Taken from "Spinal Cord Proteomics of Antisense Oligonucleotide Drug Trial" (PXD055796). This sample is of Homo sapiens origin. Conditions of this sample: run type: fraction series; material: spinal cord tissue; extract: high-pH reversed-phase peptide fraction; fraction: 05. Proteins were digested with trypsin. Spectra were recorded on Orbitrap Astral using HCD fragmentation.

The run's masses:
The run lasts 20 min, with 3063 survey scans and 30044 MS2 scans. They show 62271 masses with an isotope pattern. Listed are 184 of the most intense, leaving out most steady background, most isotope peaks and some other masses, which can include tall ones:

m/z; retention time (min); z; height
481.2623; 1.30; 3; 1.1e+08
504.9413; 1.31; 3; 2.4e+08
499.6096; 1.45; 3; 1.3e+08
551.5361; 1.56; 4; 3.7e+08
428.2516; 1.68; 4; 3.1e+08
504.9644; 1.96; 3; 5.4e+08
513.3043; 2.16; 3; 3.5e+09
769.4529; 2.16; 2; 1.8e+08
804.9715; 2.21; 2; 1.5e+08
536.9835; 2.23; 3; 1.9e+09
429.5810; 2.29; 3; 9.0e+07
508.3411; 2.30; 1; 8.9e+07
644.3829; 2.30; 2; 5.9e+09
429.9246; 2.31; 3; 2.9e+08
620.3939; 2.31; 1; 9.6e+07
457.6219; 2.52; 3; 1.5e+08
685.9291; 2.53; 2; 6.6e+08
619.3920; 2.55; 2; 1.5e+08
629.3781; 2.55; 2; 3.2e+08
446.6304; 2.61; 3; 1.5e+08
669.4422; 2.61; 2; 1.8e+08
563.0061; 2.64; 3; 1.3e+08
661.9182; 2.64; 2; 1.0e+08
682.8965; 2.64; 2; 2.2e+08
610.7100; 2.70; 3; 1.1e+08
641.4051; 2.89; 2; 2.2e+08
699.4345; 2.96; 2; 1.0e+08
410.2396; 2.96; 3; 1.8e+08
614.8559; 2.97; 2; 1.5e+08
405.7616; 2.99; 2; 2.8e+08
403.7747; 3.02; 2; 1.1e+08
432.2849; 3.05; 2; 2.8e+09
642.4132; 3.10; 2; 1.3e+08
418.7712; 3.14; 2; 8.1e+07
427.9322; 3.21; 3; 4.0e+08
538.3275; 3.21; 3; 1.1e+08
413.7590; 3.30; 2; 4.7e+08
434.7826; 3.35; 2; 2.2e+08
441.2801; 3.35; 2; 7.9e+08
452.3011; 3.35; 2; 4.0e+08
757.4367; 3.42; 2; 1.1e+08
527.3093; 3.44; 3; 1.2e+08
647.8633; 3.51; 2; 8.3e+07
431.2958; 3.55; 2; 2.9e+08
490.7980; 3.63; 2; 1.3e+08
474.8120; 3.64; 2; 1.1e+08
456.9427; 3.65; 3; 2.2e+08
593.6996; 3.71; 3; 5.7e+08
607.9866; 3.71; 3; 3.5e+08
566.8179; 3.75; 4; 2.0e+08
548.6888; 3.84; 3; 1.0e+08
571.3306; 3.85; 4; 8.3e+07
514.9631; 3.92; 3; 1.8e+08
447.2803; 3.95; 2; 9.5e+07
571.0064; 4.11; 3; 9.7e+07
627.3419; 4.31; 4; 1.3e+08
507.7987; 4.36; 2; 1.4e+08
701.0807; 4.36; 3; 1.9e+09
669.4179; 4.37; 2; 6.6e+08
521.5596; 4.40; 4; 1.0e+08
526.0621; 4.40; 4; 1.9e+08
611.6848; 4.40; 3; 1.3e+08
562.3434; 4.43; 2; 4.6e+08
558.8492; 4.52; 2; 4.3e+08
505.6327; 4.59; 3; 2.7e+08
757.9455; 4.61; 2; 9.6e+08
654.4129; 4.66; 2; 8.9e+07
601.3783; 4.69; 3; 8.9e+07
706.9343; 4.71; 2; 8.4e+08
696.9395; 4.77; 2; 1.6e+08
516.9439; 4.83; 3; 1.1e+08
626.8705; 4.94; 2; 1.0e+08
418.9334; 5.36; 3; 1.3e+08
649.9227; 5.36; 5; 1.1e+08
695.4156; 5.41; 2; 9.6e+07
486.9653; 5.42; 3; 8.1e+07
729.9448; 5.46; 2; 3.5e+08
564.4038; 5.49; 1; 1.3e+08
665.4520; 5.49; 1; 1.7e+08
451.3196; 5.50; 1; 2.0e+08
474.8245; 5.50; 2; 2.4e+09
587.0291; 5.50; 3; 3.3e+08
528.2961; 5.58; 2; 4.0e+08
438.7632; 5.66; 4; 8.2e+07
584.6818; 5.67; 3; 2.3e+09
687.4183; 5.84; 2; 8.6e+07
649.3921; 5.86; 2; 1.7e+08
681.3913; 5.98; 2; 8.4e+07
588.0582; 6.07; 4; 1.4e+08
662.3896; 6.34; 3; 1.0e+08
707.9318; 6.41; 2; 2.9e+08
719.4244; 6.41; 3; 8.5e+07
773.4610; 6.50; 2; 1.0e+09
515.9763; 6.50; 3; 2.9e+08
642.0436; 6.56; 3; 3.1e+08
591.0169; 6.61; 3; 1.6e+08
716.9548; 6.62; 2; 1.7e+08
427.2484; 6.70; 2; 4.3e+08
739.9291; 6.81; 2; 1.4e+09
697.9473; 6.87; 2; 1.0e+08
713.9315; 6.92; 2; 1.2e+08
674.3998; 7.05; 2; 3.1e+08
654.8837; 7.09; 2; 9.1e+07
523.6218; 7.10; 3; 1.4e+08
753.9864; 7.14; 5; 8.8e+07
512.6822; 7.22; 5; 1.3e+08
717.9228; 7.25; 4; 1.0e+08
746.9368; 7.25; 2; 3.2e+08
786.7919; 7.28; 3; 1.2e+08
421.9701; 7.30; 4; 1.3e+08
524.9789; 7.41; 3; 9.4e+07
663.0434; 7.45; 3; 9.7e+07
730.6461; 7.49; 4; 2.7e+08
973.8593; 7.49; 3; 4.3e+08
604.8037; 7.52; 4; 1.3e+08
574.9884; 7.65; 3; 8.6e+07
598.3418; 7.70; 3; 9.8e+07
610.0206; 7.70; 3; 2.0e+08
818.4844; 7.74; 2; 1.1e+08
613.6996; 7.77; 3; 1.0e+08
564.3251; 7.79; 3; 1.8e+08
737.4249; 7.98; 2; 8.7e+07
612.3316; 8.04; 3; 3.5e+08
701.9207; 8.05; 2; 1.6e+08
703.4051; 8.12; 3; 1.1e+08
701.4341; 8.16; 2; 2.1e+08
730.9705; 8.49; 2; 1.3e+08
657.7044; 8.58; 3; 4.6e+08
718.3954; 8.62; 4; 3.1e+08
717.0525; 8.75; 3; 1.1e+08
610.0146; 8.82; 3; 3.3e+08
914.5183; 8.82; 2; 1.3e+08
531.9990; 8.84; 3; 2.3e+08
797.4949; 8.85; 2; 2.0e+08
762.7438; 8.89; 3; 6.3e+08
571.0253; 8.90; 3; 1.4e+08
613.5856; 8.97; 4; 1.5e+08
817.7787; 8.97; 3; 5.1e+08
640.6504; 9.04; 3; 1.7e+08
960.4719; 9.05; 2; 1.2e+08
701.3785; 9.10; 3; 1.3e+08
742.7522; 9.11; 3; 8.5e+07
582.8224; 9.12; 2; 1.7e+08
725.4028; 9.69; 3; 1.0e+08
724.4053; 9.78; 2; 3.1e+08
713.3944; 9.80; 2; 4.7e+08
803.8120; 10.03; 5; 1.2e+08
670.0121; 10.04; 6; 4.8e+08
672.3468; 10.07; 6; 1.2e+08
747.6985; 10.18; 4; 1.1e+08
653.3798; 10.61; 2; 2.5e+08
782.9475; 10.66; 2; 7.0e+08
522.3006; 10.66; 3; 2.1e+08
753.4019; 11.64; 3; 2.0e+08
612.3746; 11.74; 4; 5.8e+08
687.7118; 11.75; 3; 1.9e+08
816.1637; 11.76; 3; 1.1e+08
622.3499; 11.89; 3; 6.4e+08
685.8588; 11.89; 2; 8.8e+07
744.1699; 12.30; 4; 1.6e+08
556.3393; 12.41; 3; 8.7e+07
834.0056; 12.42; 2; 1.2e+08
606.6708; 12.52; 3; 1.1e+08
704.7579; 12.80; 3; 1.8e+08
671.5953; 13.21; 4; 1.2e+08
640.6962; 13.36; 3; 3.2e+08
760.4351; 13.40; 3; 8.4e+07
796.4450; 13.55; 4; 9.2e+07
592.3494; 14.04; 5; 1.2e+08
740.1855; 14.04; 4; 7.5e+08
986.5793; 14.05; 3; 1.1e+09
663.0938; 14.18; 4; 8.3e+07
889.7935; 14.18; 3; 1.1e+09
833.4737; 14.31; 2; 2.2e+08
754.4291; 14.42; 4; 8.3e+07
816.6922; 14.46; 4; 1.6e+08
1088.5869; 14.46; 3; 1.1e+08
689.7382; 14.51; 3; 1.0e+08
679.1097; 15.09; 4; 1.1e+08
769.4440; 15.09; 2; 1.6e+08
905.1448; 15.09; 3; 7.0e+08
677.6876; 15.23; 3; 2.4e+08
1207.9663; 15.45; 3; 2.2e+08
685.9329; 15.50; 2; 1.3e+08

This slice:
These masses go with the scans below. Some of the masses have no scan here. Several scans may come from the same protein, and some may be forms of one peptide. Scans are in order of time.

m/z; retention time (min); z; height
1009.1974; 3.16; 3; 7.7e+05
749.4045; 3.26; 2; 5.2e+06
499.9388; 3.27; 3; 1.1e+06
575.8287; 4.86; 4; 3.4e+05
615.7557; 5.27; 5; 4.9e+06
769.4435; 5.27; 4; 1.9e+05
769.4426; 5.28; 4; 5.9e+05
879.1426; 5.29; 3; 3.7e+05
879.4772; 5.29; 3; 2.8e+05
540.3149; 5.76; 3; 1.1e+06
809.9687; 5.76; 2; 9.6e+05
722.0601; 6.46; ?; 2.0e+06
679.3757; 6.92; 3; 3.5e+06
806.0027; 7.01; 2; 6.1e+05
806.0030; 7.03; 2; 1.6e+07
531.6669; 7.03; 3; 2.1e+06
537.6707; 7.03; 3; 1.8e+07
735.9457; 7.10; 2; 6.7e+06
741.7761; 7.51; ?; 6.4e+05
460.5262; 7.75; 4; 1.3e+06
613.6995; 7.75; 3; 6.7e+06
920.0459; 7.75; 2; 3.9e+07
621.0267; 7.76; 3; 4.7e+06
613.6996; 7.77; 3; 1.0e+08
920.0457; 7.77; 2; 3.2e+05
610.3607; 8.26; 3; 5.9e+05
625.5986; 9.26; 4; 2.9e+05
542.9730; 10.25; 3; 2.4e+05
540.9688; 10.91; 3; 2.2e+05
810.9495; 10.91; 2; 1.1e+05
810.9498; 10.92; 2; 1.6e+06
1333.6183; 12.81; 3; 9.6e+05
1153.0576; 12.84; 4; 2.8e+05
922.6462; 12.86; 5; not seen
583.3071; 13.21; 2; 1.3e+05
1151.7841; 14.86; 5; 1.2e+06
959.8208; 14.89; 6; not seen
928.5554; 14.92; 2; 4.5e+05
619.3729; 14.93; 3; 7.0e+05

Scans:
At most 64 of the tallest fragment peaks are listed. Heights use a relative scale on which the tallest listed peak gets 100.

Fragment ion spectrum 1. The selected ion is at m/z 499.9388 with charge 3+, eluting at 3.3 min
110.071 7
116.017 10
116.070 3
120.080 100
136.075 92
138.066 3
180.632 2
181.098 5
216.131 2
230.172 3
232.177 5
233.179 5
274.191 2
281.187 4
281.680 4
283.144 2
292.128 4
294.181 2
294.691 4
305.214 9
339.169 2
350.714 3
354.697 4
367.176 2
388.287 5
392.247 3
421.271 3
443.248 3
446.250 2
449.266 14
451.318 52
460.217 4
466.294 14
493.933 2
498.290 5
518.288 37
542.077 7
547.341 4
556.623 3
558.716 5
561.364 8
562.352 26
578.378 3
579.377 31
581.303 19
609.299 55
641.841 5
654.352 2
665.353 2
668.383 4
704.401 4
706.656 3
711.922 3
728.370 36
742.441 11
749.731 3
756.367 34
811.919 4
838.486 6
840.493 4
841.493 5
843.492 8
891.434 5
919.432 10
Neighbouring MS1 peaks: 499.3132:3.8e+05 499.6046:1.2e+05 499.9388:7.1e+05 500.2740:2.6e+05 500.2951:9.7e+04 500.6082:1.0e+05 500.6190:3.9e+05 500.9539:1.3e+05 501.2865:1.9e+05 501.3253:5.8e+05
Labelled peaks: y1 +K[TMTpro] = 451.318; y2 +Q = 579.377; y3 +Y = 742.441; b1 +[TMTpro]-S = 392.247; b2 +G = 449.266; b3 +C[Carbamidomethyl] = 609.299; b4 +F = 756.367; b5 +Y = 919.432; y2-H2O = 561.364; y2-NH3 = 562.352; y2-NH3++ = 281.680; a2 = 421.271; a3 = 581.303; a4 = 728.370; a5 = 891.434; p-H2O+++ = 493.933; YQ internal = 292.128; imm. F = 120.080; imm. Y = 136.075; whole tag = 305.214
What it could be:
1. [TMTpro]-SGC[Carbamidomethyl]FYQK[TMTpro] [0.99]
Source protein: Myelin-associated oligodendrocyte basic protein (MOBP, Q13875)

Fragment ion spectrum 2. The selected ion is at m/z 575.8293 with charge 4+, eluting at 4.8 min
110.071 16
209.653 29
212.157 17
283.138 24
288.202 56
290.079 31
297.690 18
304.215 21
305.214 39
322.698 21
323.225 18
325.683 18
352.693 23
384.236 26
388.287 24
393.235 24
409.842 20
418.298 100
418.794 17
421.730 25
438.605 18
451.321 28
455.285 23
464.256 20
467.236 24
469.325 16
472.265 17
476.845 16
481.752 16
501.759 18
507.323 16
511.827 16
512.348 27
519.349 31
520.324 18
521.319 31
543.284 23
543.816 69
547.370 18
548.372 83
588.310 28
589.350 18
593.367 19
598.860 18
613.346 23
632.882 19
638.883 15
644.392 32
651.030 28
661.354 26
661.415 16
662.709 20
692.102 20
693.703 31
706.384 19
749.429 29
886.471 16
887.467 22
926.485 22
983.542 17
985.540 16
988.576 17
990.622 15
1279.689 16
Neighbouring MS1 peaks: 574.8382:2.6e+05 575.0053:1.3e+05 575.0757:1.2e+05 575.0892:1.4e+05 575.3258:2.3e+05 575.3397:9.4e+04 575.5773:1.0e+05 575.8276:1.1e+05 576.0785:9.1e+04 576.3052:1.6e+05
Labelled peaks: y1 +K[TMTpro] = 451.321; y2 +P = 548.372; y4++ +GK[TMTpro] = 519.349; b1 +[TMTpro]-L = 418.298; b3 +PE = 644.392; whole tag = 305.214
What it could be:
1. [TMTpro]-LPEC[Carbamidomethyl]EAVC[Carbamidomethyl]GK[TMTpro]PK[TMTpro] [0.90]
Source protein: Haptoglobin (HP, P00738) (or a close relative)

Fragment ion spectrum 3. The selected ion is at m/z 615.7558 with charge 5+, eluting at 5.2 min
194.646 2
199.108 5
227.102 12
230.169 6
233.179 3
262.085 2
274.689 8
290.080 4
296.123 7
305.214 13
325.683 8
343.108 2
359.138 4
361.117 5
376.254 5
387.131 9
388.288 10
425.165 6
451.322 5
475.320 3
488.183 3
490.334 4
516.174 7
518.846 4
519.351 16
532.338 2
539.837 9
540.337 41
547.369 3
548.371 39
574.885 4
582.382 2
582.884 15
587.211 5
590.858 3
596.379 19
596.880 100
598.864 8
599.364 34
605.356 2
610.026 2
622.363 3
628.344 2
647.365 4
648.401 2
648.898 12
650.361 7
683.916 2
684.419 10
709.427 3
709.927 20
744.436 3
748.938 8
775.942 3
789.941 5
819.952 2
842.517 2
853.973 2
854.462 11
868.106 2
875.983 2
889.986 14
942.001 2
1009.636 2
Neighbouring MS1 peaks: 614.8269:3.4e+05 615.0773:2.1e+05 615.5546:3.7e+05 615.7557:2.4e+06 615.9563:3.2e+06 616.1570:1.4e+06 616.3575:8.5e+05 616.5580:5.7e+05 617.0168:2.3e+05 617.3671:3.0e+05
Relative to scan 2, the neutral mass is about 774.45 Da heavier. Recurring here: that scan's y1, y2 and y4++.
Labelled peaks: y1 +K[TMTpro] = 451.322; y2 +P = 548.371; y2++ = 274.689; y4++ +GK[TMTpro] = 519.351; y5++ +C[Carbamidomethyl] = 599.364; y6++ +V = 648.898; y7++ +A = 684.419; y8++ +E = 748.938; y11++ +PEC[Carbamidomethyl] = 942.001; y11+++ = 628.344; b1 +[TMTpro]-A = 376.254; b2 +V = 475.320; b3 +G = 532.338; b4 +D = 647.365; b5++ +K[TMTpro] = 540.337; b6++ +L = 596.880; b8++ +PE = 709.927; b9++ +C[Carbamidomethyl] = 789.941; b10++ +E = 854.462; b11++ +A = 889.986; y5-NH3++ = 590.858; y9-H2O++ = 819.952; PE-CO internal = 199.108; PE internal = 227.102; EC[Carbamidomethyl]-CO internal = 262.085; EC[Carbamidomethyl] internal = 290.080; C[Carbamidomethyl]EA-H2O internal = 343.108; C[Carbamidomethyl]EA internal = 361.117; PEC[Carbamidomethyl] internal = 387.131; PEC[Carbamidomethyl]E internal = 516.174; PEC[Carbamidomethyl]EA internal = 587.211; GDK[TMTpro] internal = 605.356; C[Carbamidomethyl]GK[TMTpro] internal = 650.361; whole tag = 305.214
What it could be:
1. [TMTpro]-AVGDK[TMTpro]LPEC[Carbamidomethyl]EAVC[Carbamidomethyl]GK[TMTpro]PK[TMTpro] [0.99]
Source protein: Haptoglobin (HP, P00738) (or a close relative)

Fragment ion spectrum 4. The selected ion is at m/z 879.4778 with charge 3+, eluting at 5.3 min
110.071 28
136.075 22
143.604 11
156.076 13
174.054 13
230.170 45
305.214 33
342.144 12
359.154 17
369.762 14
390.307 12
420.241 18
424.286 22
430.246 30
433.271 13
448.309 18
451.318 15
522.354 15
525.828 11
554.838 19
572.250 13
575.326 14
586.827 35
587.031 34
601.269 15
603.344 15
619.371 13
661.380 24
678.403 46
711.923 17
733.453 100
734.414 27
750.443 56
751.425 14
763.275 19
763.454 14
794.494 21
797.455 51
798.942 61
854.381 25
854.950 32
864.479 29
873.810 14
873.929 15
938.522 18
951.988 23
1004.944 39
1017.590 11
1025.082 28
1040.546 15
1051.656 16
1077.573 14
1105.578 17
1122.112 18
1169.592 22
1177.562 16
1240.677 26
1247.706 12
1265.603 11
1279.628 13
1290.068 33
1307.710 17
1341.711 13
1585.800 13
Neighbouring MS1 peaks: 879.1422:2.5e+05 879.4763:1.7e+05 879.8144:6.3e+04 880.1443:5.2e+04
Labelled peaks: y1 +K[TMTpro] = 451.318; y2 +A = 522.354; y4 +PN = 733.453; y6 +FC[Carbamidomethyl] = 1040.546; y7 +E = 1169.592; b3 +[TMTpro]-K[TMTpro]WQ = 1051.656; b4++ +G = 554.838; b5++ +E = 619.371; b10++ = 951.988; y8-H2O = 1279.628; b6-NH3++ = 661.380; whole tag = 305.214
What it could be:
1. [TMTpro]-K[TMTpro]WQGETQEFC[Carbamidomethyl]PNAK[TMTpro] isolated at M+1 [0.99]
Source protein: Rho-related GTP-binding protein RhoN (RND2, P52198)

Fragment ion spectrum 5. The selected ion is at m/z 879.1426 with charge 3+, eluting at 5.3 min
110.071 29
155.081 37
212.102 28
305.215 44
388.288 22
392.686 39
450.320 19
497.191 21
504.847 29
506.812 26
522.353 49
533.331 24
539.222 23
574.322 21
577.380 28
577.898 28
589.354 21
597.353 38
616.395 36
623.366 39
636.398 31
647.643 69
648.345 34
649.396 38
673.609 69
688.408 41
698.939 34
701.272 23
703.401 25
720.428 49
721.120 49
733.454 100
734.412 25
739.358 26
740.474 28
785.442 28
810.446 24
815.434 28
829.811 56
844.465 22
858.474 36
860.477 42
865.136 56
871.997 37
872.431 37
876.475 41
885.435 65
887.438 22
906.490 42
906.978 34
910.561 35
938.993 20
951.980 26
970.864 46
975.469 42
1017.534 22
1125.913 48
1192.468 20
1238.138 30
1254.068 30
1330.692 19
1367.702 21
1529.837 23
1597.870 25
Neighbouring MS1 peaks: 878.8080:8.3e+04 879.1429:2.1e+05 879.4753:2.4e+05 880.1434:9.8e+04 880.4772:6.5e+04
Labelled peaks: y2 +AK[TMTpro] = 522.353; y3 +N = 636.398; y4 +P = 733.454; b10++ = 951.980; whole tag = 305.215
What it could be:
1. [TMTpro]-K[TMTpro]WQGETQEFC[Carbamidomethyl]PNAK[TMTpro] [0.60]
2. something else [0.40]
Source protein: Rho-related GTP-binding protein RhoN (RND2, P52198), if the peptide is right

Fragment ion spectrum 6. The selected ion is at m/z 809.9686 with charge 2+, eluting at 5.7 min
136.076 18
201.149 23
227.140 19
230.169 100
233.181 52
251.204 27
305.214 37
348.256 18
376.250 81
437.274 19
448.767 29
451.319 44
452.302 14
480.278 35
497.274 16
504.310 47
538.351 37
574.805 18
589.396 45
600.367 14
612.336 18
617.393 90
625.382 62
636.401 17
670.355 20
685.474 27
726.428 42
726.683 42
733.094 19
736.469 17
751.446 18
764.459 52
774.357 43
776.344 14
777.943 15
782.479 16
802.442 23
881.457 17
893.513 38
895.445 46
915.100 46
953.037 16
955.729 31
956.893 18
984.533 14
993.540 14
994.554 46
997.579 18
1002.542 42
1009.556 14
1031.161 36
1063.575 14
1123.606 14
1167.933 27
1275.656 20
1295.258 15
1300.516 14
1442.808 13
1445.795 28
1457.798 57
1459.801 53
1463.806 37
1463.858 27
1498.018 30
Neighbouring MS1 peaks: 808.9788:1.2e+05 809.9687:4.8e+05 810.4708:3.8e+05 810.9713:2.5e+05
Labelled peaks: y1 +K[TMTpro] = 451.319; y2 +S = 538.351; y3 +S = 625.382; y4 +T = 726.428; y6 +FE = 1002.542; b1 +[TMTpro]-A = 376.250; b2 +Q = 504.310; b3 +L = 617.393; b4 +F = 764.459; b6 +ET = 994.554; y6-H2O = 984.533; b3-NH3 = 600.367; b7-H2O = 1063.575; a1 = 348.256; a3 = 589.396; a4 = 736.469; whole tag = 305.214
What it could be:
1. [TMTpro]-AQLFETSSK[TMTpro] [0.99]
Source protein: Ras-related protein Rab-24 (RAB24, Q969Q5)

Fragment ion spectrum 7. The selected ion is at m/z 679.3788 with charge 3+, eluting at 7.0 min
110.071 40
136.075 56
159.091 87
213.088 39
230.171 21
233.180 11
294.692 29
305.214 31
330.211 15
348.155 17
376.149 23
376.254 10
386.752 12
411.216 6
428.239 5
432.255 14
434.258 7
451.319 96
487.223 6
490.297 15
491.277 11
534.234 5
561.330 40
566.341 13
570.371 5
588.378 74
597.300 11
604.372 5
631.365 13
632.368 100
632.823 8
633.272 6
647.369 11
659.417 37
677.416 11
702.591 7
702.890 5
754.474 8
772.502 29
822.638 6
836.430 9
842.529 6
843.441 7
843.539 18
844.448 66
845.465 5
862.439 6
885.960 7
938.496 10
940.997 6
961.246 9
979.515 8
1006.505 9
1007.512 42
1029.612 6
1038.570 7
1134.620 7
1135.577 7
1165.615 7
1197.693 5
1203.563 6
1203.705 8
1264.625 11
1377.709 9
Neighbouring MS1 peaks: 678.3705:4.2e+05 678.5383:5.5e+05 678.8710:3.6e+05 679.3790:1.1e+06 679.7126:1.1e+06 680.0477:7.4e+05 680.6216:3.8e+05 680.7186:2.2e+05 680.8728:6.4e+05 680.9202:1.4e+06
Labelled peaks: y1 +K[TMTpro] = 451.319; y2 +H = 588.378; y2++ = 294.692; y3 +A = 659.417; y3++ = 330.211; y4 +L = 772.502; y4++ = 386.752; y5 +A = 843.539; y6 +W = 1029.612; y9++ +PDY = 702.890; b1 +[TMTpro]-A = 376.254; b3 +GG = 490.297; b4 +A = 561.330; b5 +A = 632.368; b7 +PD = 844.448; b8 +Y = 1007.512; b10 +WA = 1264.625; b11 +L = 1377.709; y2-H2O = 570.371; a5 = 604.372; a8 = 979.515; PD internal = 213.088; PDY internal = 376.149; imm. H = 110.071; imm. Y = 136.075; imm. W = 159.091; whole tag = 305.214
What it could be:
1. [TMTpro]-AGGAAPDYWALAHK[TMTpro] [0.99]
Source protein: IQ motif and SEC7 domain-containing protein 1 (IQSEC1, Q6DN90)

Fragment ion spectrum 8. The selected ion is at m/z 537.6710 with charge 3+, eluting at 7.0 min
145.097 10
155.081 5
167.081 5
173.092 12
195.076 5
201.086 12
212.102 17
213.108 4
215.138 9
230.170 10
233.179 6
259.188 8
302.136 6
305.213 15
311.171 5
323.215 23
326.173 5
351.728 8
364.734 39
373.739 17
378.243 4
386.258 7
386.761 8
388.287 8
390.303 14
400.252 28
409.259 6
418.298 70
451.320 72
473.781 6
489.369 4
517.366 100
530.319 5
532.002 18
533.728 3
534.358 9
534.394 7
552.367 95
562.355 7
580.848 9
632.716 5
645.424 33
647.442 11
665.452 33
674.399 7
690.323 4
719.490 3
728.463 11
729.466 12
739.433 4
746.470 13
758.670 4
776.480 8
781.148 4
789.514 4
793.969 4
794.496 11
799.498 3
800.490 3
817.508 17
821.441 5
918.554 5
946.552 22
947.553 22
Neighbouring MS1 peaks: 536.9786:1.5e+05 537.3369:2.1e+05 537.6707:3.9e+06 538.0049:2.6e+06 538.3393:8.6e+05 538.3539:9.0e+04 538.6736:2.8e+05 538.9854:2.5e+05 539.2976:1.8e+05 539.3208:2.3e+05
Labelled peaks: y1 +K[TMTpro] = 451.320; y2 +T = 552.367; y3 +L = 665.452; y4 +E = 794.496; b1 +[TMTpro]-L = 418.298; b2 +V = 517.366; b3 +Q = 645.424; b4 +T = 746.470; b5 +A = 817.508; b6 +E = 946.552; y2-H2O = 534.358; y3-H2O = 647.442; y4-H2O = 776.480; b4-H2O = 728.463; b5-H2O = 799.498; b5-NH3 = 800.490; a1 = 390.303; a2 = 489.369; a5 = 789.514; a6 = 918.554; TA-CO internal = 145.097; TA-H2O internal = 155.081; TA internal = 173.092; AE internal = 201.086; LT internal = 215.138; TAE internal = 302.136; whole tag = 305.213; b6 13C = 947.553
What it could be:
1. [TMTpro]-LVQTAELTK[TMTpro] [0.99]
Source protein: Glia maturation factor beta (GMFB, P60983) (or a close relative)

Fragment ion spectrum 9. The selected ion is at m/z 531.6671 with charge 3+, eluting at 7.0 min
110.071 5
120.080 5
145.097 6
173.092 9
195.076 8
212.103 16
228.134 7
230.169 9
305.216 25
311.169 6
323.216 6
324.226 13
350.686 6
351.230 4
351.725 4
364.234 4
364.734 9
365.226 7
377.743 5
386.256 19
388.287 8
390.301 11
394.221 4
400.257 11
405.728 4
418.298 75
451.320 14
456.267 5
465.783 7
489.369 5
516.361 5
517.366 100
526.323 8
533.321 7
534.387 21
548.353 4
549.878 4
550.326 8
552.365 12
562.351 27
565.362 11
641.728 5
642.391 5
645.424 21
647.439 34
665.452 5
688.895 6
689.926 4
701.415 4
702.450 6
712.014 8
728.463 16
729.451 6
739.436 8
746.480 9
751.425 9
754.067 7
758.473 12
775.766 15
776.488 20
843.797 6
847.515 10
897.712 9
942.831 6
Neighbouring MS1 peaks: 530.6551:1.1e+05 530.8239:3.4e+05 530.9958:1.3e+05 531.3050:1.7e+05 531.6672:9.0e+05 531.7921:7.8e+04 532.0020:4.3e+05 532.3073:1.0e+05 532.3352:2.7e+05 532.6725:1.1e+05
Compared with scan 8, the neutral mass is about 18.01 Da lighter. The peaks in common include scan 8's b1, b2, b3, b4, y1, y2 and y3. Shifted by that mass: that scan's y4 to 776.488.
Labelled peaks: y1 +K[TMTpro] = 451.320; y2 +T = 552.365; y3 +L = 665.452; y4 +E[Dehydrated] = 776.488; y5 +A = 847.515; b1 +[TMTpro]-L = 418.298; b2 +V = 517.366; b3 +Q = 645.424; b4 +T = 746.480; y3-H2O = 647.439; y3-H2O++ = 324.226; y4-H2O = 758.473; y6-H2O++ = 465.783; b4-H2O = 728.463; b4-NH3 = 729.451; a1 = 390.301; a2 = 489.369; TA-CO internal = 145.097; TA internal = 173.092; VQ internal = 228.134; whole tag = 305.216
What it could be:
1. [TMTpro]-LVQTAE[Dehydrated]LTK[TMTpro] [0.70]
2. [TMTpro]-LVQT[Dehydrated]AELTK[TMTpro] [0.10]
3. [TMTpro]-LVQTAELT[Dehydrated]K[TMTpro] [0.05]
4. something else [0.15]
The site of the modification is ambiguous.
Source protein: Glia maturation factor beta (GMFB, P60983) (or a close relative)

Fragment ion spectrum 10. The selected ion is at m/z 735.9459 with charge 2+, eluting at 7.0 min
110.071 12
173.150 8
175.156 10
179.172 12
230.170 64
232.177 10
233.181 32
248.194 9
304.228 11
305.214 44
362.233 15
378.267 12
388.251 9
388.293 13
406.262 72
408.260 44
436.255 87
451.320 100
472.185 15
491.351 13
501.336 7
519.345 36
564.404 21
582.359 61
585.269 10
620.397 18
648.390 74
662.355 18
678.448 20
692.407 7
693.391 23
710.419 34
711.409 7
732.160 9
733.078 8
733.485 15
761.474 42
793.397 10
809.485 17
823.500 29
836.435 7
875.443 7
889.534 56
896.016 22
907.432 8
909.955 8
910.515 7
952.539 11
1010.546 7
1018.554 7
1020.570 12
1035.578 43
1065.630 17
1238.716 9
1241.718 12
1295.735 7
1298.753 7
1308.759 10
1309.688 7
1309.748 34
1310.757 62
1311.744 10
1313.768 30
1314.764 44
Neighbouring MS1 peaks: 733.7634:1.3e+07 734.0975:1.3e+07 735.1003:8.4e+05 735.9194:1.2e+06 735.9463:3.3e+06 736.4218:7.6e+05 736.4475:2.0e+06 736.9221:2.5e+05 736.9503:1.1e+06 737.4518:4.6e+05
Labelled peaks: y1 +K[TMTpro] = 451.320; y2 +M = 582.359; y3 +Q = 710.419; y4 +L = 823.500; y5 +E = 952.539; y6 +I = 1065.630; b1 +[TMTpro]-T = 406.262; b2 +I = 519.345; b3 +E = 648.390; b4 +L = 761.474; b5 +Q = 889.534; b6 +M = 1020.570; y3-H2O = 692.407; y3-NH3 = 693.391; b2-H2O = 501.336; a1 = 378.267; a2 = 491.351; a3 = 620.397; whole tag = 305.214
What it could be:
1. [TMTpro]-TIELQMK[TMTpro] [0.50]
2. [TMTpro]-TLEIQMK[TMTpro] [0.50]
I/L variants: identical fragment masses.
Source protein: NADPH oxidase 2 (CYBB, P04839) (or a close relative)
Looks chimeric with: [TMTpro]-MPEMNIK[TMTpro], 2+, precursor 735.92. Ions: y2 = 564.404; b3 = 662.355; y3 = 678.448; y4 = 809.485; b5 = 907.432; y6 = 1035.578

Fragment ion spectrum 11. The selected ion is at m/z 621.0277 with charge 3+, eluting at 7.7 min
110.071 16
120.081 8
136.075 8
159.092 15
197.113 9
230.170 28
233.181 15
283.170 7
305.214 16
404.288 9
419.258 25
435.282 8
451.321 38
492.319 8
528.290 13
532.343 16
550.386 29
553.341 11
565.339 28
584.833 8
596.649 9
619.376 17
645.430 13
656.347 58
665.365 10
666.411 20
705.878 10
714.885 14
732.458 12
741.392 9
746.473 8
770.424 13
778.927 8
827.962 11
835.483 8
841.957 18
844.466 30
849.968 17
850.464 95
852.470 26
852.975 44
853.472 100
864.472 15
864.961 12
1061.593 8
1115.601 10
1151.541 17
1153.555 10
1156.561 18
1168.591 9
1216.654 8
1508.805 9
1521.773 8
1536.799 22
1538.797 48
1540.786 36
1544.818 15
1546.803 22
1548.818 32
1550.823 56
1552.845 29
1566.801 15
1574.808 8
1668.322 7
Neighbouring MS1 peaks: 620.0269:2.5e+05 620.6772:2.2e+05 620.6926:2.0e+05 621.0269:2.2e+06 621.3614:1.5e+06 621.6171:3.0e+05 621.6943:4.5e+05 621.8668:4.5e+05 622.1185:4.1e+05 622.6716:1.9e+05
Labelled peaks: y1 +K[TMTpro] = 451.321; y2 +V = 550.386; y7 = 1115.601; y8 +T = 1216.654; y9++ +L = 665.365; b1 +[TMTpro]-N = 419.258; b2 +I = 532.343; b3 +L = 645.430; b4 +T = 746.473; b7 +SNN = 1061.593; whole tag = 305.214
What it could be:
1. [TMTpro]-NILTSNNIDVK[TMTpro] with a sodium ion in place of a proton (+21.982 Da); the site is not settled [0.40]
2. something else [0.60]
Source protein: Apolipoprotein D (APOD, P05090), if the peptide is right

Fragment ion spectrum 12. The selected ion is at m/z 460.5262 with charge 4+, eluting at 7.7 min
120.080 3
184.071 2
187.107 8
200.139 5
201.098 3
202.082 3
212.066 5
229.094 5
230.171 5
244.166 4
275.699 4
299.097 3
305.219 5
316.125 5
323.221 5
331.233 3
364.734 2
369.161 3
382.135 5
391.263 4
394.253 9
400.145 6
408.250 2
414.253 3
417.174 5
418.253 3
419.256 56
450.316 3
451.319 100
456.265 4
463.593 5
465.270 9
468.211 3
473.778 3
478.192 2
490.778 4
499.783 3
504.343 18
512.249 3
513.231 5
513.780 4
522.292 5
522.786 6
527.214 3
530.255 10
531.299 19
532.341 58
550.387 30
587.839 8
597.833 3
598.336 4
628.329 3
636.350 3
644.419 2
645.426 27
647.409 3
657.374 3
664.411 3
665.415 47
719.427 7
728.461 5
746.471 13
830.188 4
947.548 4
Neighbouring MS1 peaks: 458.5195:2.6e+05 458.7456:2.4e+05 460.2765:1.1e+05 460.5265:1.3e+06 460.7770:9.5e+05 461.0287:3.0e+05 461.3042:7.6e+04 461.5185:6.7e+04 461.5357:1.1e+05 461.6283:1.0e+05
Labelled peaks: y1 +K[TMTpro] = 451.319; y2 +V = 550.387; y2++ = 275.699; y3 +D = 665.415; y8++ = 597.833; b1 +[TMTpro]-N = 419.256; b2 +I = 532.341; b3 +L = 645.426; b4 +T = 746.471; b6 +SN = 947.548; y3-H2O = 647.409; b4-H2O = 728.461; a1 = 391.263; a2 = 504.343; p-NH3++++ = 456.265; SN-H2O internal = 184.071; NN-CO internal = 201.098; SN internal = 202.082; NN internal = 229.094; SNN internal = 316.125; TSNN internal = 417.174
What it could be:
1. [TMTpro]-NILTSNNIDVK[TMTpro] [0.99]
Source protein: Apolipoprotein D (APOD, P05090)

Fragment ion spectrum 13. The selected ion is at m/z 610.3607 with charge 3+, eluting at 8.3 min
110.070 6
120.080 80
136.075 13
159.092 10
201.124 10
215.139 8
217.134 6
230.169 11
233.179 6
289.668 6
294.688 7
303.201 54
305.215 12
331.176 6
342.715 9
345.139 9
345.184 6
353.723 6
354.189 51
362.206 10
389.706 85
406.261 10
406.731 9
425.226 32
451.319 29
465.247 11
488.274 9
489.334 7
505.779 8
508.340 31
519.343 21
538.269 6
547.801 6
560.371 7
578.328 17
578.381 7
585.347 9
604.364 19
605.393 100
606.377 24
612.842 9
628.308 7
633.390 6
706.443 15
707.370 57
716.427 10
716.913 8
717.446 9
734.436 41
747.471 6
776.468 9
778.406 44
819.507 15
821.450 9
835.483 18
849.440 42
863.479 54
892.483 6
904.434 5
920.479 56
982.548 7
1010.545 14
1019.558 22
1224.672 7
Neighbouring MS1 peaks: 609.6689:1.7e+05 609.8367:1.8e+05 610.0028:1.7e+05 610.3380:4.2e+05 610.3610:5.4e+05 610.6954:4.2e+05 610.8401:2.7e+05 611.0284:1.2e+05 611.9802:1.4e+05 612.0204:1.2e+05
Labelled peaks: y1 +K[TMTpro] = 451.319; y2 +G = 508.340; y3 +P = 605.393; y3++ = 303.201; y4 +T = 706.443; y4++ = 353.723; b1 +[TMTpro]-T = 406.261; b2 +I = 519.343; b3 +S = 606.377; b4 +Q = 734.436; b5 +E = 863.479; b6 +F = 1010.545; b8 +LT = 1224.672; y3-NH3++ = 294.688; b4-H2O = 716.427; a3 = 578.381; a5 = 835.483; a6 = 982.548; IS internal = 201.124; LT internal = 215.139; SQE internal = 345.139; FLT internal = 362.206; imm. F = 120.080; whole tag = 305.215
What it could be:
1. [TMTpro]-TISQEFLTPGK[TMTpro] [0.99]
Source protein: Nexilin (NEXN, Q0ZGT2)

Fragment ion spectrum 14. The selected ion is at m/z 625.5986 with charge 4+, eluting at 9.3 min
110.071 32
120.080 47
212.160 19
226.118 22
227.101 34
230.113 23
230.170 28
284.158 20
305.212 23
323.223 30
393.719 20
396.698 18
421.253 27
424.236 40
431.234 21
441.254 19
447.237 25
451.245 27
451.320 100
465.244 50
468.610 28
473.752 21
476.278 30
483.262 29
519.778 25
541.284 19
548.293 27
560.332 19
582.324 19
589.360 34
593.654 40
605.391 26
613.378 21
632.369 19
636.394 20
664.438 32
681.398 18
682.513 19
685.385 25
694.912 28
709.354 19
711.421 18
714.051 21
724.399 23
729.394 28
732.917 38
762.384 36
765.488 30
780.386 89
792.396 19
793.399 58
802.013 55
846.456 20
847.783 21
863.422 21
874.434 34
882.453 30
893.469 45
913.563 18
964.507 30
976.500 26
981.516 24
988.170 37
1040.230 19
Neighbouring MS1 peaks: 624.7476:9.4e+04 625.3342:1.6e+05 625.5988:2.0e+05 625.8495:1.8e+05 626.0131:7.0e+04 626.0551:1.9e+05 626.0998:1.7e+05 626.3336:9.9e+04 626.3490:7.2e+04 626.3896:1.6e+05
Labelled peaks: y1 +K[TMTpro] = 451.320; y3 +NV = 664.438; y11++ = 732.917; b1 +[TMTpro]-C[Carbamidomethyl] = 465.244; b4 +LDS = 780.386; b5 +I = 893.469; b6 +A = 964.507; y11-NH3++ = 724.399; b4-H2O = 762.384; whole tag = 305.212
What it could be:
1. [TMTpro]-C[Carbamidomethyl]LDSIAATTQAQGLTNVK[TMTpro] [0.90]
Source protein: Methyltransferase-like 26 (METTL26, Q96S19)

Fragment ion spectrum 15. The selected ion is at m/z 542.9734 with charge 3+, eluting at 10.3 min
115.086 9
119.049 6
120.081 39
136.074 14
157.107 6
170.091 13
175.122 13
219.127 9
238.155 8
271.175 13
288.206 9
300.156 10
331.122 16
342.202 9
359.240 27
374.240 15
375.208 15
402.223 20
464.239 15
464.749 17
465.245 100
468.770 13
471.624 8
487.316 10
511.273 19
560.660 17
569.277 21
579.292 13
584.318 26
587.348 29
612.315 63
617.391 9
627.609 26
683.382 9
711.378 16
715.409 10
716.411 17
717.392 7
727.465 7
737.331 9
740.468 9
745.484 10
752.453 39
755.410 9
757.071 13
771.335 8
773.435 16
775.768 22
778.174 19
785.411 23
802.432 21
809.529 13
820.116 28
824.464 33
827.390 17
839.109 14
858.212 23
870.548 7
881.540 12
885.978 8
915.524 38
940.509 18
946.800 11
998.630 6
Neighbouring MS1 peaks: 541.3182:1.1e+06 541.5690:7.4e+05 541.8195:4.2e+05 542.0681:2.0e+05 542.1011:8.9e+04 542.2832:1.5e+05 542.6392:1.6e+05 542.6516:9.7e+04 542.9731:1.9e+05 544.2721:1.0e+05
Labelled peaks: y1 +R = 175.122; y2 +I = 288.206; y3 +A = 359.240; y5 +DL = 587.348; y6 +Q = 715.409; y7 +S = 802.432; y8 +L = 915.524; b1 +[TMTpro]-C[Carbamidomethyl] = 465.245; b2 +F = 612.315; b3 +V = 711.378; b4 +L = 824.464; y1-H2O = 157.107; y2-NH3 = 271.175; y7-NH3 = 785.411; a2 = 584.318; a3 = 683.382; DLA internal = 300.156; SQD internal = 331.122; imm. F = 120.081; y6 13C = 716.411
What it could be:
1. [TMTpro]-C[Carbamidomethyl]FVLSQDLAIR isolated at M+1 [0.99]
Source protein: Integrin alpha-7 (ITGA7, Q13683)

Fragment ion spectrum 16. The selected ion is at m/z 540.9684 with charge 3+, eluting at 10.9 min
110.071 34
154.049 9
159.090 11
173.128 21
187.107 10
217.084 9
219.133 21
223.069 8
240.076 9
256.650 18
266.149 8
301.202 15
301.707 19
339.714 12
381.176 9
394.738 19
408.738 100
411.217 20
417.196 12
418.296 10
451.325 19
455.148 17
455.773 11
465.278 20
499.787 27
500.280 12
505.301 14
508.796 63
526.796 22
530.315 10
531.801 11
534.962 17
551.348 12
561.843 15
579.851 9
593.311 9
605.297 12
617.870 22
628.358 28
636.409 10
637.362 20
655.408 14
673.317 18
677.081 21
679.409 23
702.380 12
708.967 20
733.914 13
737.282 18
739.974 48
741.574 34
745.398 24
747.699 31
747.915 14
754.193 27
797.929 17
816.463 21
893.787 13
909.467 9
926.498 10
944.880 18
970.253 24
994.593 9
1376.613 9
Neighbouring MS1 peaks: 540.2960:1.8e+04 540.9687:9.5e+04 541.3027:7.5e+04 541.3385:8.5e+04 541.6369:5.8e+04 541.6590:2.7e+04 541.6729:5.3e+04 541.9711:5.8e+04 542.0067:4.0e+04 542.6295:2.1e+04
Labelled peaks: y2 +SI = 219.133; b1 +[TMTpro]-L = 418.296; b3 +FN = 679.409; b4 +H = 816.463; b4++ = 408.738; b5++ +L = 465.278; b6++ +S = 508.796; b9++ +AVS = 637.362; b11++ +ES = 745.398; y4-H2O = 417.196; b6-H2O++ = 499.787; b6-NH3++ = 500.280; b9-H2O++ = 628.358; p-H2O+++ = 534.962; imm. H = 110.071
What it could be:
1. [TMTpro]-LFNHLSAVSESI [0.99]
Source protein: Adenylyl cyclase-associated protein 1 (CAP1, Q01518)

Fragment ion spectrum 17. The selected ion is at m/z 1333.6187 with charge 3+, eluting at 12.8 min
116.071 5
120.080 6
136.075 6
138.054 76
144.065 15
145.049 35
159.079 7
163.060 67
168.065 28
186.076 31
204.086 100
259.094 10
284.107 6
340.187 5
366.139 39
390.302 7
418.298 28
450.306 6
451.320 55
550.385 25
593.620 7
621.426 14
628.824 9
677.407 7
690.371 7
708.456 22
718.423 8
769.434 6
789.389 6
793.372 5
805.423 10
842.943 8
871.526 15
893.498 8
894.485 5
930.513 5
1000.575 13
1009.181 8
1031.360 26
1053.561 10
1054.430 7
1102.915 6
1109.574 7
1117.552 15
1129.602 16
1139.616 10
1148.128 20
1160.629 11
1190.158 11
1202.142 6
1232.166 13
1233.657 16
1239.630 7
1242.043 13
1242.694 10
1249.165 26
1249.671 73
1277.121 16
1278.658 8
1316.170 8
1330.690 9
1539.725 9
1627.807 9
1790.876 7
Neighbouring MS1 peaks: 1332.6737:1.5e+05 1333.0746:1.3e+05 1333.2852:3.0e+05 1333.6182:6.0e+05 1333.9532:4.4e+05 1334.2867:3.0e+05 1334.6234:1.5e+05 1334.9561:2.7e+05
Labelled peaks: y1 +K[TMTpro] = 451.320; y2 +V = 550.385; y3 +A = 621.426; y4 +S = 708.456; y5 +Y = 871.526; y6 +E = 1000.575; y7 +E = 1129.602; y8 +L = 1242.694; b1 +[TMTpro]-L = 418.298; b3 +WN = 718.423; b6 +STF = 1053.561; b8-NH3 = 1278.658; a1 = 390.302; oxonium HexNAc fragment = 138.054; oxonium HexNAc fragment = 144.065; oxonium HexNAc-2H2O = 168.065; oxonium HexNAc-H2O = 186.076; oxonium HexNAc = 204.086; oxonium HexHexNAc = 366.139; Y4+++ = 1009.181; Y0++ = 1148.128; Y1++ = 1249.671; EE internal = 259.094; imm. F = 120.080; imm. Y = 136.075
What it could be:
1. [TMTpro]-LWN[Glycan:HexNAc2Hex8]STFLEEYSAVK[TMTpro] isolated at M+1 [0.90]
Source protein: Integrin alpha-7 (ITGA7, Q13683)

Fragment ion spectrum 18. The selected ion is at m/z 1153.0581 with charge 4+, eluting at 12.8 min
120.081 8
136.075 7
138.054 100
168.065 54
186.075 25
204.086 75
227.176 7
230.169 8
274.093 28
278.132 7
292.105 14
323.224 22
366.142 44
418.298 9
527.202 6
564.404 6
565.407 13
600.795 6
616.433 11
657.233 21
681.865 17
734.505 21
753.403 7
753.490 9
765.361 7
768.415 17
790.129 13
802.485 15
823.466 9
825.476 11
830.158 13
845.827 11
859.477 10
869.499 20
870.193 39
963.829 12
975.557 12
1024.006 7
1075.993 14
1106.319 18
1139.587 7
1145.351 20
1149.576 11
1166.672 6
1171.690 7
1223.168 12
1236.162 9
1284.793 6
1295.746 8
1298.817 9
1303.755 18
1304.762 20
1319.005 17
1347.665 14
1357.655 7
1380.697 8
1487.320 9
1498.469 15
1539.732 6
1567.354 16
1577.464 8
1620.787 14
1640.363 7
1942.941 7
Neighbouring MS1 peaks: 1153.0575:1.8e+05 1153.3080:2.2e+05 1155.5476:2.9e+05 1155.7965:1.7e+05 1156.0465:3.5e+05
Labelled peaks: y2 +IK[TMTpro] = 564.404; y4 +GL = 734.505; b3 +[TMTpro]-VVL = 616.433; b4 +H = 753.490; oxonium HexNAc fragment = 138.054; oxonium HexNAc-2H2O = 168.065; oxonium HexNAc-H2O = 186.075; oxonium HexNAc = 204.086; oxonium NeuAc-H2O = 274.093; oxonium NeuAc = 292.105; oxonium HexHexNAc = 366.142; oxonium HexHexNAcNeuAc = 657.233; Y1+++ = 869.499; Y1++ = 1303.755; Y4++ = 1567.354; LI internal = 227.176; imm. Y = 136.075; y2 13C = 565.407
What it could be:
1. [TMTpro]-VVLHPN[Glycan:HexNAc4Hex5NeuAc2]YSQVDIGLIK[TMTpro] isolated at M+1 [0.90]
Source protein: Haptoglobin (HP, P00738)

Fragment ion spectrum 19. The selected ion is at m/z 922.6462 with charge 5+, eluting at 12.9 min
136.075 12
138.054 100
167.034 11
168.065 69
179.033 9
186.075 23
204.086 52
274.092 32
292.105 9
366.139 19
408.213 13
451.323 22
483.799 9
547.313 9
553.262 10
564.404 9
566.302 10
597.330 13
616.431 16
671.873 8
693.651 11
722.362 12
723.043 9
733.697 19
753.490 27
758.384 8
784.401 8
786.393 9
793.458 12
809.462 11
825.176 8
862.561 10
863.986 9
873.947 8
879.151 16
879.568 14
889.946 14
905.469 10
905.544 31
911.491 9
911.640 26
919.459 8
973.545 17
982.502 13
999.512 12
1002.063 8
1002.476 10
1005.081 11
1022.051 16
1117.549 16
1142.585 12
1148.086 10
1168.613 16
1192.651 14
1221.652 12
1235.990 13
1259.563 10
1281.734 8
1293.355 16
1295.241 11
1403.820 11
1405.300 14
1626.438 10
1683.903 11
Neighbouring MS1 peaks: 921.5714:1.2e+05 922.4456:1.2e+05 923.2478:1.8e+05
Labelled peaks: none made
What it could be: unidentified

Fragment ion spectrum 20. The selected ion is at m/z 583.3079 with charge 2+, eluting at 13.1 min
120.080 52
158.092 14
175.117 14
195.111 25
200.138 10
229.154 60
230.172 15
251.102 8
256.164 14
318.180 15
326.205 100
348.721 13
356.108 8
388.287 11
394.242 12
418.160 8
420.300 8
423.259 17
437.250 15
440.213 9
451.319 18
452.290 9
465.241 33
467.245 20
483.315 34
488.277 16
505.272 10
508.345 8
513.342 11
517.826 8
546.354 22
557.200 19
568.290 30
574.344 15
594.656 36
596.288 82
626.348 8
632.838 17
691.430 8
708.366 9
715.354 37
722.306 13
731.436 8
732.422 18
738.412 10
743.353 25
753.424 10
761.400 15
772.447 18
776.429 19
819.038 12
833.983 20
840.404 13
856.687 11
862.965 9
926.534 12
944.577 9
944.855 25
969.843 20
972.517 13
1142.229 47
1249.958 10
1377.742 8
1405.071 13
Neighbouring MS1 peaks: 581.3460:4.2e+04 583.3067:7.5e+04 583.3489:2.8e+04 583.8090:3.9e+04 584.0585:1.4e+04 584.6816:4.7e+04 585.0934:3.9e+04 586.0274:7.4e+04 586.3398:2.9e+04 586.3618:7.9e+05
Labelled peaks: y2 +PL = 229.154; y3 +P = 326.205; y4 +P = 423.259; b1 +[TMTpro]-C[Carbamidomethyl] = 465.241; b2 +M = 596.288; b3 +F = 743.353; b4 +P = 840.404; a1 = 437.250; a2 = 568.290; a3 = 715.354; imm. F = 120.080
What it could be:
1. [TMTpro]-C[Carbamidomethyl]MFPPPL [0.95]
Source protein: E3 ubiquitin-protein ligase Praja-1 (PJA1, Q8NG27)

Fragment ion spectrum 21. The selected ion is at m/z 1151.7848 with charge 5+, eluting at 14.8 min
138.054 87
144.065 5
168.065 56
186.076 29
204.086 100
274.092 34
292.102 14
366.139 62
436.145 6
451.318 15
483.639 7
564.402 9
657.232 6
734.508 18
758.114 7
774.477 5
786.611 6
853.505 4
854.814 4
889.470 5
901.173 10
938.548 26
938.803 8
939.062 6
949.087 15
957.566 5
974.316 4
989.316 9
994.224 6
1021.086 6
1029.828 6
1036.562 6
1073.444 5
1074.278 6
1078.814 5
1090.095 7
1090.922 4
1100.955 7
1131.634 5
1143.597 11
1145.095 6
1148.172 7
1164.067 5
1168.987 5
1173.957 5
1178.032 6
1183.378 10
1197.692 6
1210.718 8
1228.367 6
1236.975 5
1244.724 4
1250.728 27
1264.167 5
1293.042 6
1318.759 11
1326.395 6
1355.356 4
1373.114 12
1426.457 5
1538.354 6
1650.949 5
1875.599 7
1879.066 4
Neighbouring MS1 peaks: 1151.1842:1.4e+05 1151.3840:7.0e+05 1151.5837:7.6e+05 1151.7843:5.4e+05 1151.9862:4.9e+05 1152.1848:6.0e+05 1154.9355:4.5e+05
Labelled peaks: y1 +K[TMTpro] = 451.318; y2 +I = 564.402; y4 +GL = 734.508; y12 = 1650.949; b4 = 774.477; b11++ = 949.087; b19+++ = 938.548; oxonium HexNAc fragment = 138.054; oxonium HexNAc fragment = 144.065; oxonium HexNAc-2H2O = 168.065; oxonium HexNAc-H2O = 186.076; oxonium HexNAc = 204.086; oxonium NeuAc-H2O = 274.092; oxonium NeuAc = 292.102; oxonium HexHexNAc = 366.139; oxonium HexHexNAcNeuAc = 657.232; Y1+++ = 1250.728; Y4+++ = 1426.457; Y1++ = 1875.599
What it could be:
1. [TMTpro]-QLVEIEK[TMTpro]VVLHPNYSQVDIGLIK[TMTpro], glycosylated (about 2206 Da of glycan, composition uncertain), taking the precursor as the M+2 isotope peak [0.90]
Source protein: Haptoglobin (HP, P00738)

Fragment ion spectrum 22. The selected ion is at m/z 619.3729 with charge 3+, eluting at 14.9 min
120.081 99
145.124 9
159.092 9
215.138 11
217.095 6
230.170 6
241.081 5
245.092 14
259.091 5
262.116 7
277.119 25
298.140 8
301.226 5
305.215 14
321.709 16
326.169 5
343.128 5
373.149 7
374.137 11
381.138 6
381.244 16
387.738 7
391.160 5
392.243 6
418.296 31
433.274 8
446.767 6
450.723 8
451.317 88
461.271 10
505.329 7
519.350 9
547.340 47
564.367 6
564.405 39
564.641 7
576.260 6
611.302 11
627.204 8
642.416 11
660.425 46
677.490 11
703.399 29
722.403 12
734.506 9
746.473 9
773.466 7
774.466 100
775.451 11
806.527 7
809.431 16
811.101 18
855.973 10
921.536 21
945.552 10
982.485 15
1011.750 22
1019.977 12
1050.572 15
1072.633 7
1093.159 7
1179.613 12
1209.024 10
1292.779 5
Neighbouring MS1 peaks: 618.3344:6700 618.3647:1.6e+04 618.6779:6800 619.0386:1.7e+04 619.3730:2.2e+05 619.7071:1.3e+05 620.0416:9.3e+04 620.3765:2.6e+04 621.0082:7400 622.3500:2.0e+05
Labelled peaks: y1 +K[TMTpro] = 451.317; y2 +L = 564.405; y3 +L = 677.490; y4 +E = 806.527; b1 +[TMTpro]-L = 418.296; b2 +E = 547.340; b3 +I = 660.425; b4 +N = 774.466; b5 +F = 921.536; b6 +E = 1050.572; b7 +E = 1179.613; b3-H2O = 642.416; a2 = 519.350; a4 = 746.473; EE-H2O internal = 241.081; EE internal = 259.091; NF internal = 262.116; FE internal = 277.119; NFE-H2O internal = 373.149; NFE internal = 391.160; imm. F = 120.081; whole tag = 305.215
What it could be:
1. [TMTpro]-LEINFEELLK[TMTpro] [0.99]
Source protein: Nexilin (NEXN, Q0ZGT2)

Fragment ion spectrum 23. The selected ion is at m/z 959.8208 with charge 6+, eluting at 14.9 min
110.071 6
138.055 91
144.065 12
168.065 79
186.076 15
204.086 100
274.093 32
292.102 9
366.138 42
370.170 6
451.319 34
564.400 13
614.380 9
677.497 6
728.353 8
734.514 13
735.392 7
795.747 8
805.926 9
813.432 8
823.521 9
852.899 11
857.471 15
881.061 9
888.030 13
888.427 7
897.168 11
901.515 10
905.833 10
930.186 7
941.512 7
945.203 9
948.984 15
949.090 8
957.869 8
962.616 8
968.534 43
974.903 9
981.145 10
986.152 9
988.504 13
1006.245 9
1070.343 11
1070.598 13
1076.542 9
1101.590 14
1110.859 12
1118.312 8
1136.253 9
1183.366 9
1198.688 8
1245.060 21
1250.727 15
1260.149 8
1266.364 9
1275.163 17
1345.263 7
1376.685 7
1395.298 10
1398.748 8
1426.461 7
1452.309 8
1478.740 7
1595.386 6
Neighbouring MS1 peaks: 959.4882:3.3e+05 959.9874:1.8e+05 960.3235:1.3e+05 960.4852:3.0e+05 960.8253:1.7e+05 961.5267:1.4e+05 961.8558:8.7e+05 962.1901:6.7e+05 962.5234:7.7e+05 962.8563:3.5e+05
Labelled peaks: y1 +K[TMTpro] = 451.319; y2 +I = 564.400; y3 +L = 677.497; y4 +G = 734.514; y6 +DI = 962.616; b11++ = 949.090; oxonium HexNAc fragment = 138.055; oxonium HexNAc fragment = 144.065; oxonium HexNAc-2H2O = 168.065; oxonium HexNAc-H2O = 186.076; oxonium HexNAc = 204.086; oxonium NeuAc-H2O = 274.093; oxonium NeuAc = 292.102; oxonium HexHexNAc = 366.138; Y1+++ = 1250.727; Y4+++ = 1426.461; imm. H = 110.071
What it could be:
1. [TMTpro]-QLVEIEK[TMTpro]VVLHPN[Glycan:HexNAc4Hex5NeuAc2]YSQVDIGLIK[TMTpro] isolated at M+2 [0.90]
Source protein: Haptoglobin (HP, P00738)

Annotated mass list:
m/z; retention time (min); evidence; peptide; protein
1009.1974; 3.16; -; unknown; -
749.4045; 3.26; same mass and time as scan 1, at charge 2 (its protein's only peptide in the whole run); [TMTpro]-SGC[Carbamidomethyl]FYQK[TMTpro]; MOBP (rests on one peptide)
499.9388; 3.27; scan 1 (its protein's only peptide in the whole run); [TMTpro]-SGC[Carbamidomethyl]FYQK[TMTpro]; MOBP (rests on one peptide)
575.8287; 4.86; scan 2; [TMTpro]-LPEC[Carbamidomethyl]EAVC[Carbamidomethyl]GK[TMTpro]PK[TMTpro]; HP (or a close relative)
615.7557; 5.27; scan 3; [TMTpro]-AVGDK[TMTpro]LPEC[Carbamidomethyl]EAVC[Carbamidomethyl]GK[TMTpro]PK[TMTpro]; HP (or a close relative)
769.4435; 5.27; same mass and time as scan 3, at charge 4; [TMTpro]-AVGDK[TMTpro]LPEC[Carbamidomethyl]EAVC[Carbamidomethyl]GK[TMTpro]PK[TMTpro]; HP (or a close relative)
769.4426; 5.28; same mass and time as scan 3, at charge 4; [TMTpro]-AVGDK[TMTpro]LPEC[Carbamidomethyl]EAVC[Carbamidomethyl]GK[TMTpro]PK[TMTpro]; HP (or a close relative)
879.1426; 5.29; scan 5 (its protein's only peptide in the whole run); [TMTpro]-K[TMTpro]WQGETQEFC[Carbamidomethyl]PNAK[TMTpro] (uncertain); RND2, if the peptide is right (rests on one peptide)
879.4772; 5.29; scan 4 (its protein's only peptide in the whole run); [TMTpro]-K[TMTpro]WQGETQEFC[Carbamidomethyl]PNAK[TMTpro] isolated at M+1; RND2 (rests on one peptide)
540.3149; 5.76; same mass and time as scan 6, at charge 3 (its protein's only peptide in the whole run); [TMTpro]-AQLFETSSK[TMTpro]; RAB24 (rests on one peptide)
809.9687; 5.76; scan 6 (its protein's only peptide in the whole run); [TMTpro]-AQLFETSSK[TMTpro]; RAB24 (rests on one peptide)
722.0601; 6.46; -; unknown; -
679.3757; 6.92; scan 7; [TMTpro]-AGGAAPDYWALAHK[TMTpro]; IQSEC1
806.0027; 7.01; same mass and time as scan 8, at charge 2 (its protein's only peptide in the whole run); [TMTpro]-LVQTAELTK[TMTpro]; GMFB (or a close relative) (rests on one peptide)
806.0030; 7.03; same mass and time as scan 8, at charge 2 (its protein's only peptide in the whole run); [TMTpro]-LVQTAELTK[TMTpro]; GMFB (or a close relative) (rests on one peptide)
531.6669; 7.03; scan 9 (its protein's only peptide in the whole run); [TMTpro]-LVQTAE[Dehydrated]LTK[TMTpro] (site uncertain); GMFB (or a close relative) (rests on one peptide)
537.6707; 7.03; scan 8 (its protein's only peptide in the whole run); [TMTpro]-LVQTAELTK[TMTpro]; GMFB (or a close relative) (rests on one peptide)
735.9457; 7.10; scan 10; [TMTpro]-TIELQMK[TMTpro] (I or L uncertain); CYBB (or a close relative)
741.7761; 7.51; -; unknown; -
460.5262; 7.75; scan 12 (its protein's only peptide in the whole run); [TMTpro]-NILTSNNIDVK[TMTpro]; APOD (rests on one peptide)
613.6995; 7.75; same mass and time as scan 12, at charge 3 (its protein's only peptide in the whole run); [TMTpro]-NILTSNNIDVK[TMTpro]; APOD (rests on one peptide)
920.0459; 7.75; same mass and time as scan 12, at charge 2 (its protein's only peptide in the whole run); [TMTpro]-NILTSNNIDVK[TMTpro]; APOD (rests on one peptide)
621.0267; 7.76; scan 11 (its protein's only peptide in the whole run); [TMTpro]-NILTSNNIDVK[TMTpro] plus a sodium ion in place of a proton (+21.982 Da), site not determined (only a guess); APOD, if the peptide is right (rests on one peptide)
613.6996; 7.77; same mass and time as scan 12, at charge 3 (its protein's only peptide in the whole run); [TMTpro]-NILTSNNIDVK[TMTpro]; APOD (rests on one peptide)
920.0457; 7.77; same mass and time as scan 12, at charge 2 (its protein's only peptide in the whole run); [TMTpro]-NILTSNNIDVK[TMTpro]; APOD (rests on one peptide)
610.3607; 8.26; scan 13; [TMTpro]-TISQEFLTPGK[TMTpro]; NEXN
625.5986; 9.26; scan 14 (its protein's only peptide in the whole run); [TMTpro]-C[Carbamidomethyl]LDSIAATTQAQGLTNVK[TMTpro]; METTL26 (rests on one peptide)
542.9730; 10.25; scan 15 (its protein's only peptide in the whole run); [TMTpro]-C[Carbamidomethyl]FVLSQDLAIR isolated at M+1; ITGA7 (rests on one peptide)
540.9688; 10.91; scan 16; [TMTpro]-LFNHLSAVSESI; CAP1
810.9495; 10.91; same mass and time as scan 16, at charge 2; [TMTpro]-LFNHLSAVSESI; CAP1
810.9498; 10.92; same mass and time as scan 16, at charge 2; [TMTpro]-LFNHLSAVSESI; CAP1
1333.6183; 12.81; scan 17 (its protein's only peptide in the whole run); [TMTpro]-LWN[Glycan:HexNAc2Hex8]STFLEEYSAVK[TMTpro] isolated at M+1; ITGA7 (rests on one peptide)
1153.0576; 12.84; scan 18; [TMTpro]-VVLHPN[Glycan:HexNAc4Hex5NeuAc2]YSQVDIGLIK[TMTpro] isolated at M+1; HP
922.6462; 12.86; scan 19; unknown; -
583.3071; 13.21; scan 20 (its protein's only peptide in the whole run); [TMTpro]-C[Carbamidomethyl]MFPPPL; PJA1 (rests on one peptide)
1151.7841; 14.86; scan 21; [TMTpro]-QLVEIEK[TMTpro]VVLHPNYSQVDIGLIK[TMTpro] plus an N-glycan near 2206 Da; its composition is open, taking the precursor as the M+2 isotope peak; HP
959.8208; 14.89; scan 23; [TMTpro]-QLVEIEK[TMTpro]VVLHPN[Glycan:HexNAc4Hex5NeuAc2]YSQVDIGLIK[TMTpro] isolated at M+2; HP
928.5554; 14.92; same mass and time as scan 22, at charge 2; [TMTpro]-LEINFEELLK[TMTpro]; NEXN
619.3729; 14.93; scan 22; [TMTpro]-LEINFEELLK[TMTpro]; NEXN

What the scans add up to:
- Scans 2, 3, 18, 21 and 23: 4 peptides of Haptoglobin (HP, P00738). These scans cover residues 137-153 and 229-251 of its 406 residues. 2 of the peptides could also come from a close relative.
- Scans 13 and 22: 2 peptides of Nexilin (NEXN, Q0ZGT2). These scans cover residues 363-383 of its 675 residues.
- Scans 15 and 17: 2 peptides of Integrin alpha-7 (ITGA7, Q13683). These scans cover residues 163-173 and 1023-1036 of its 1181 residues.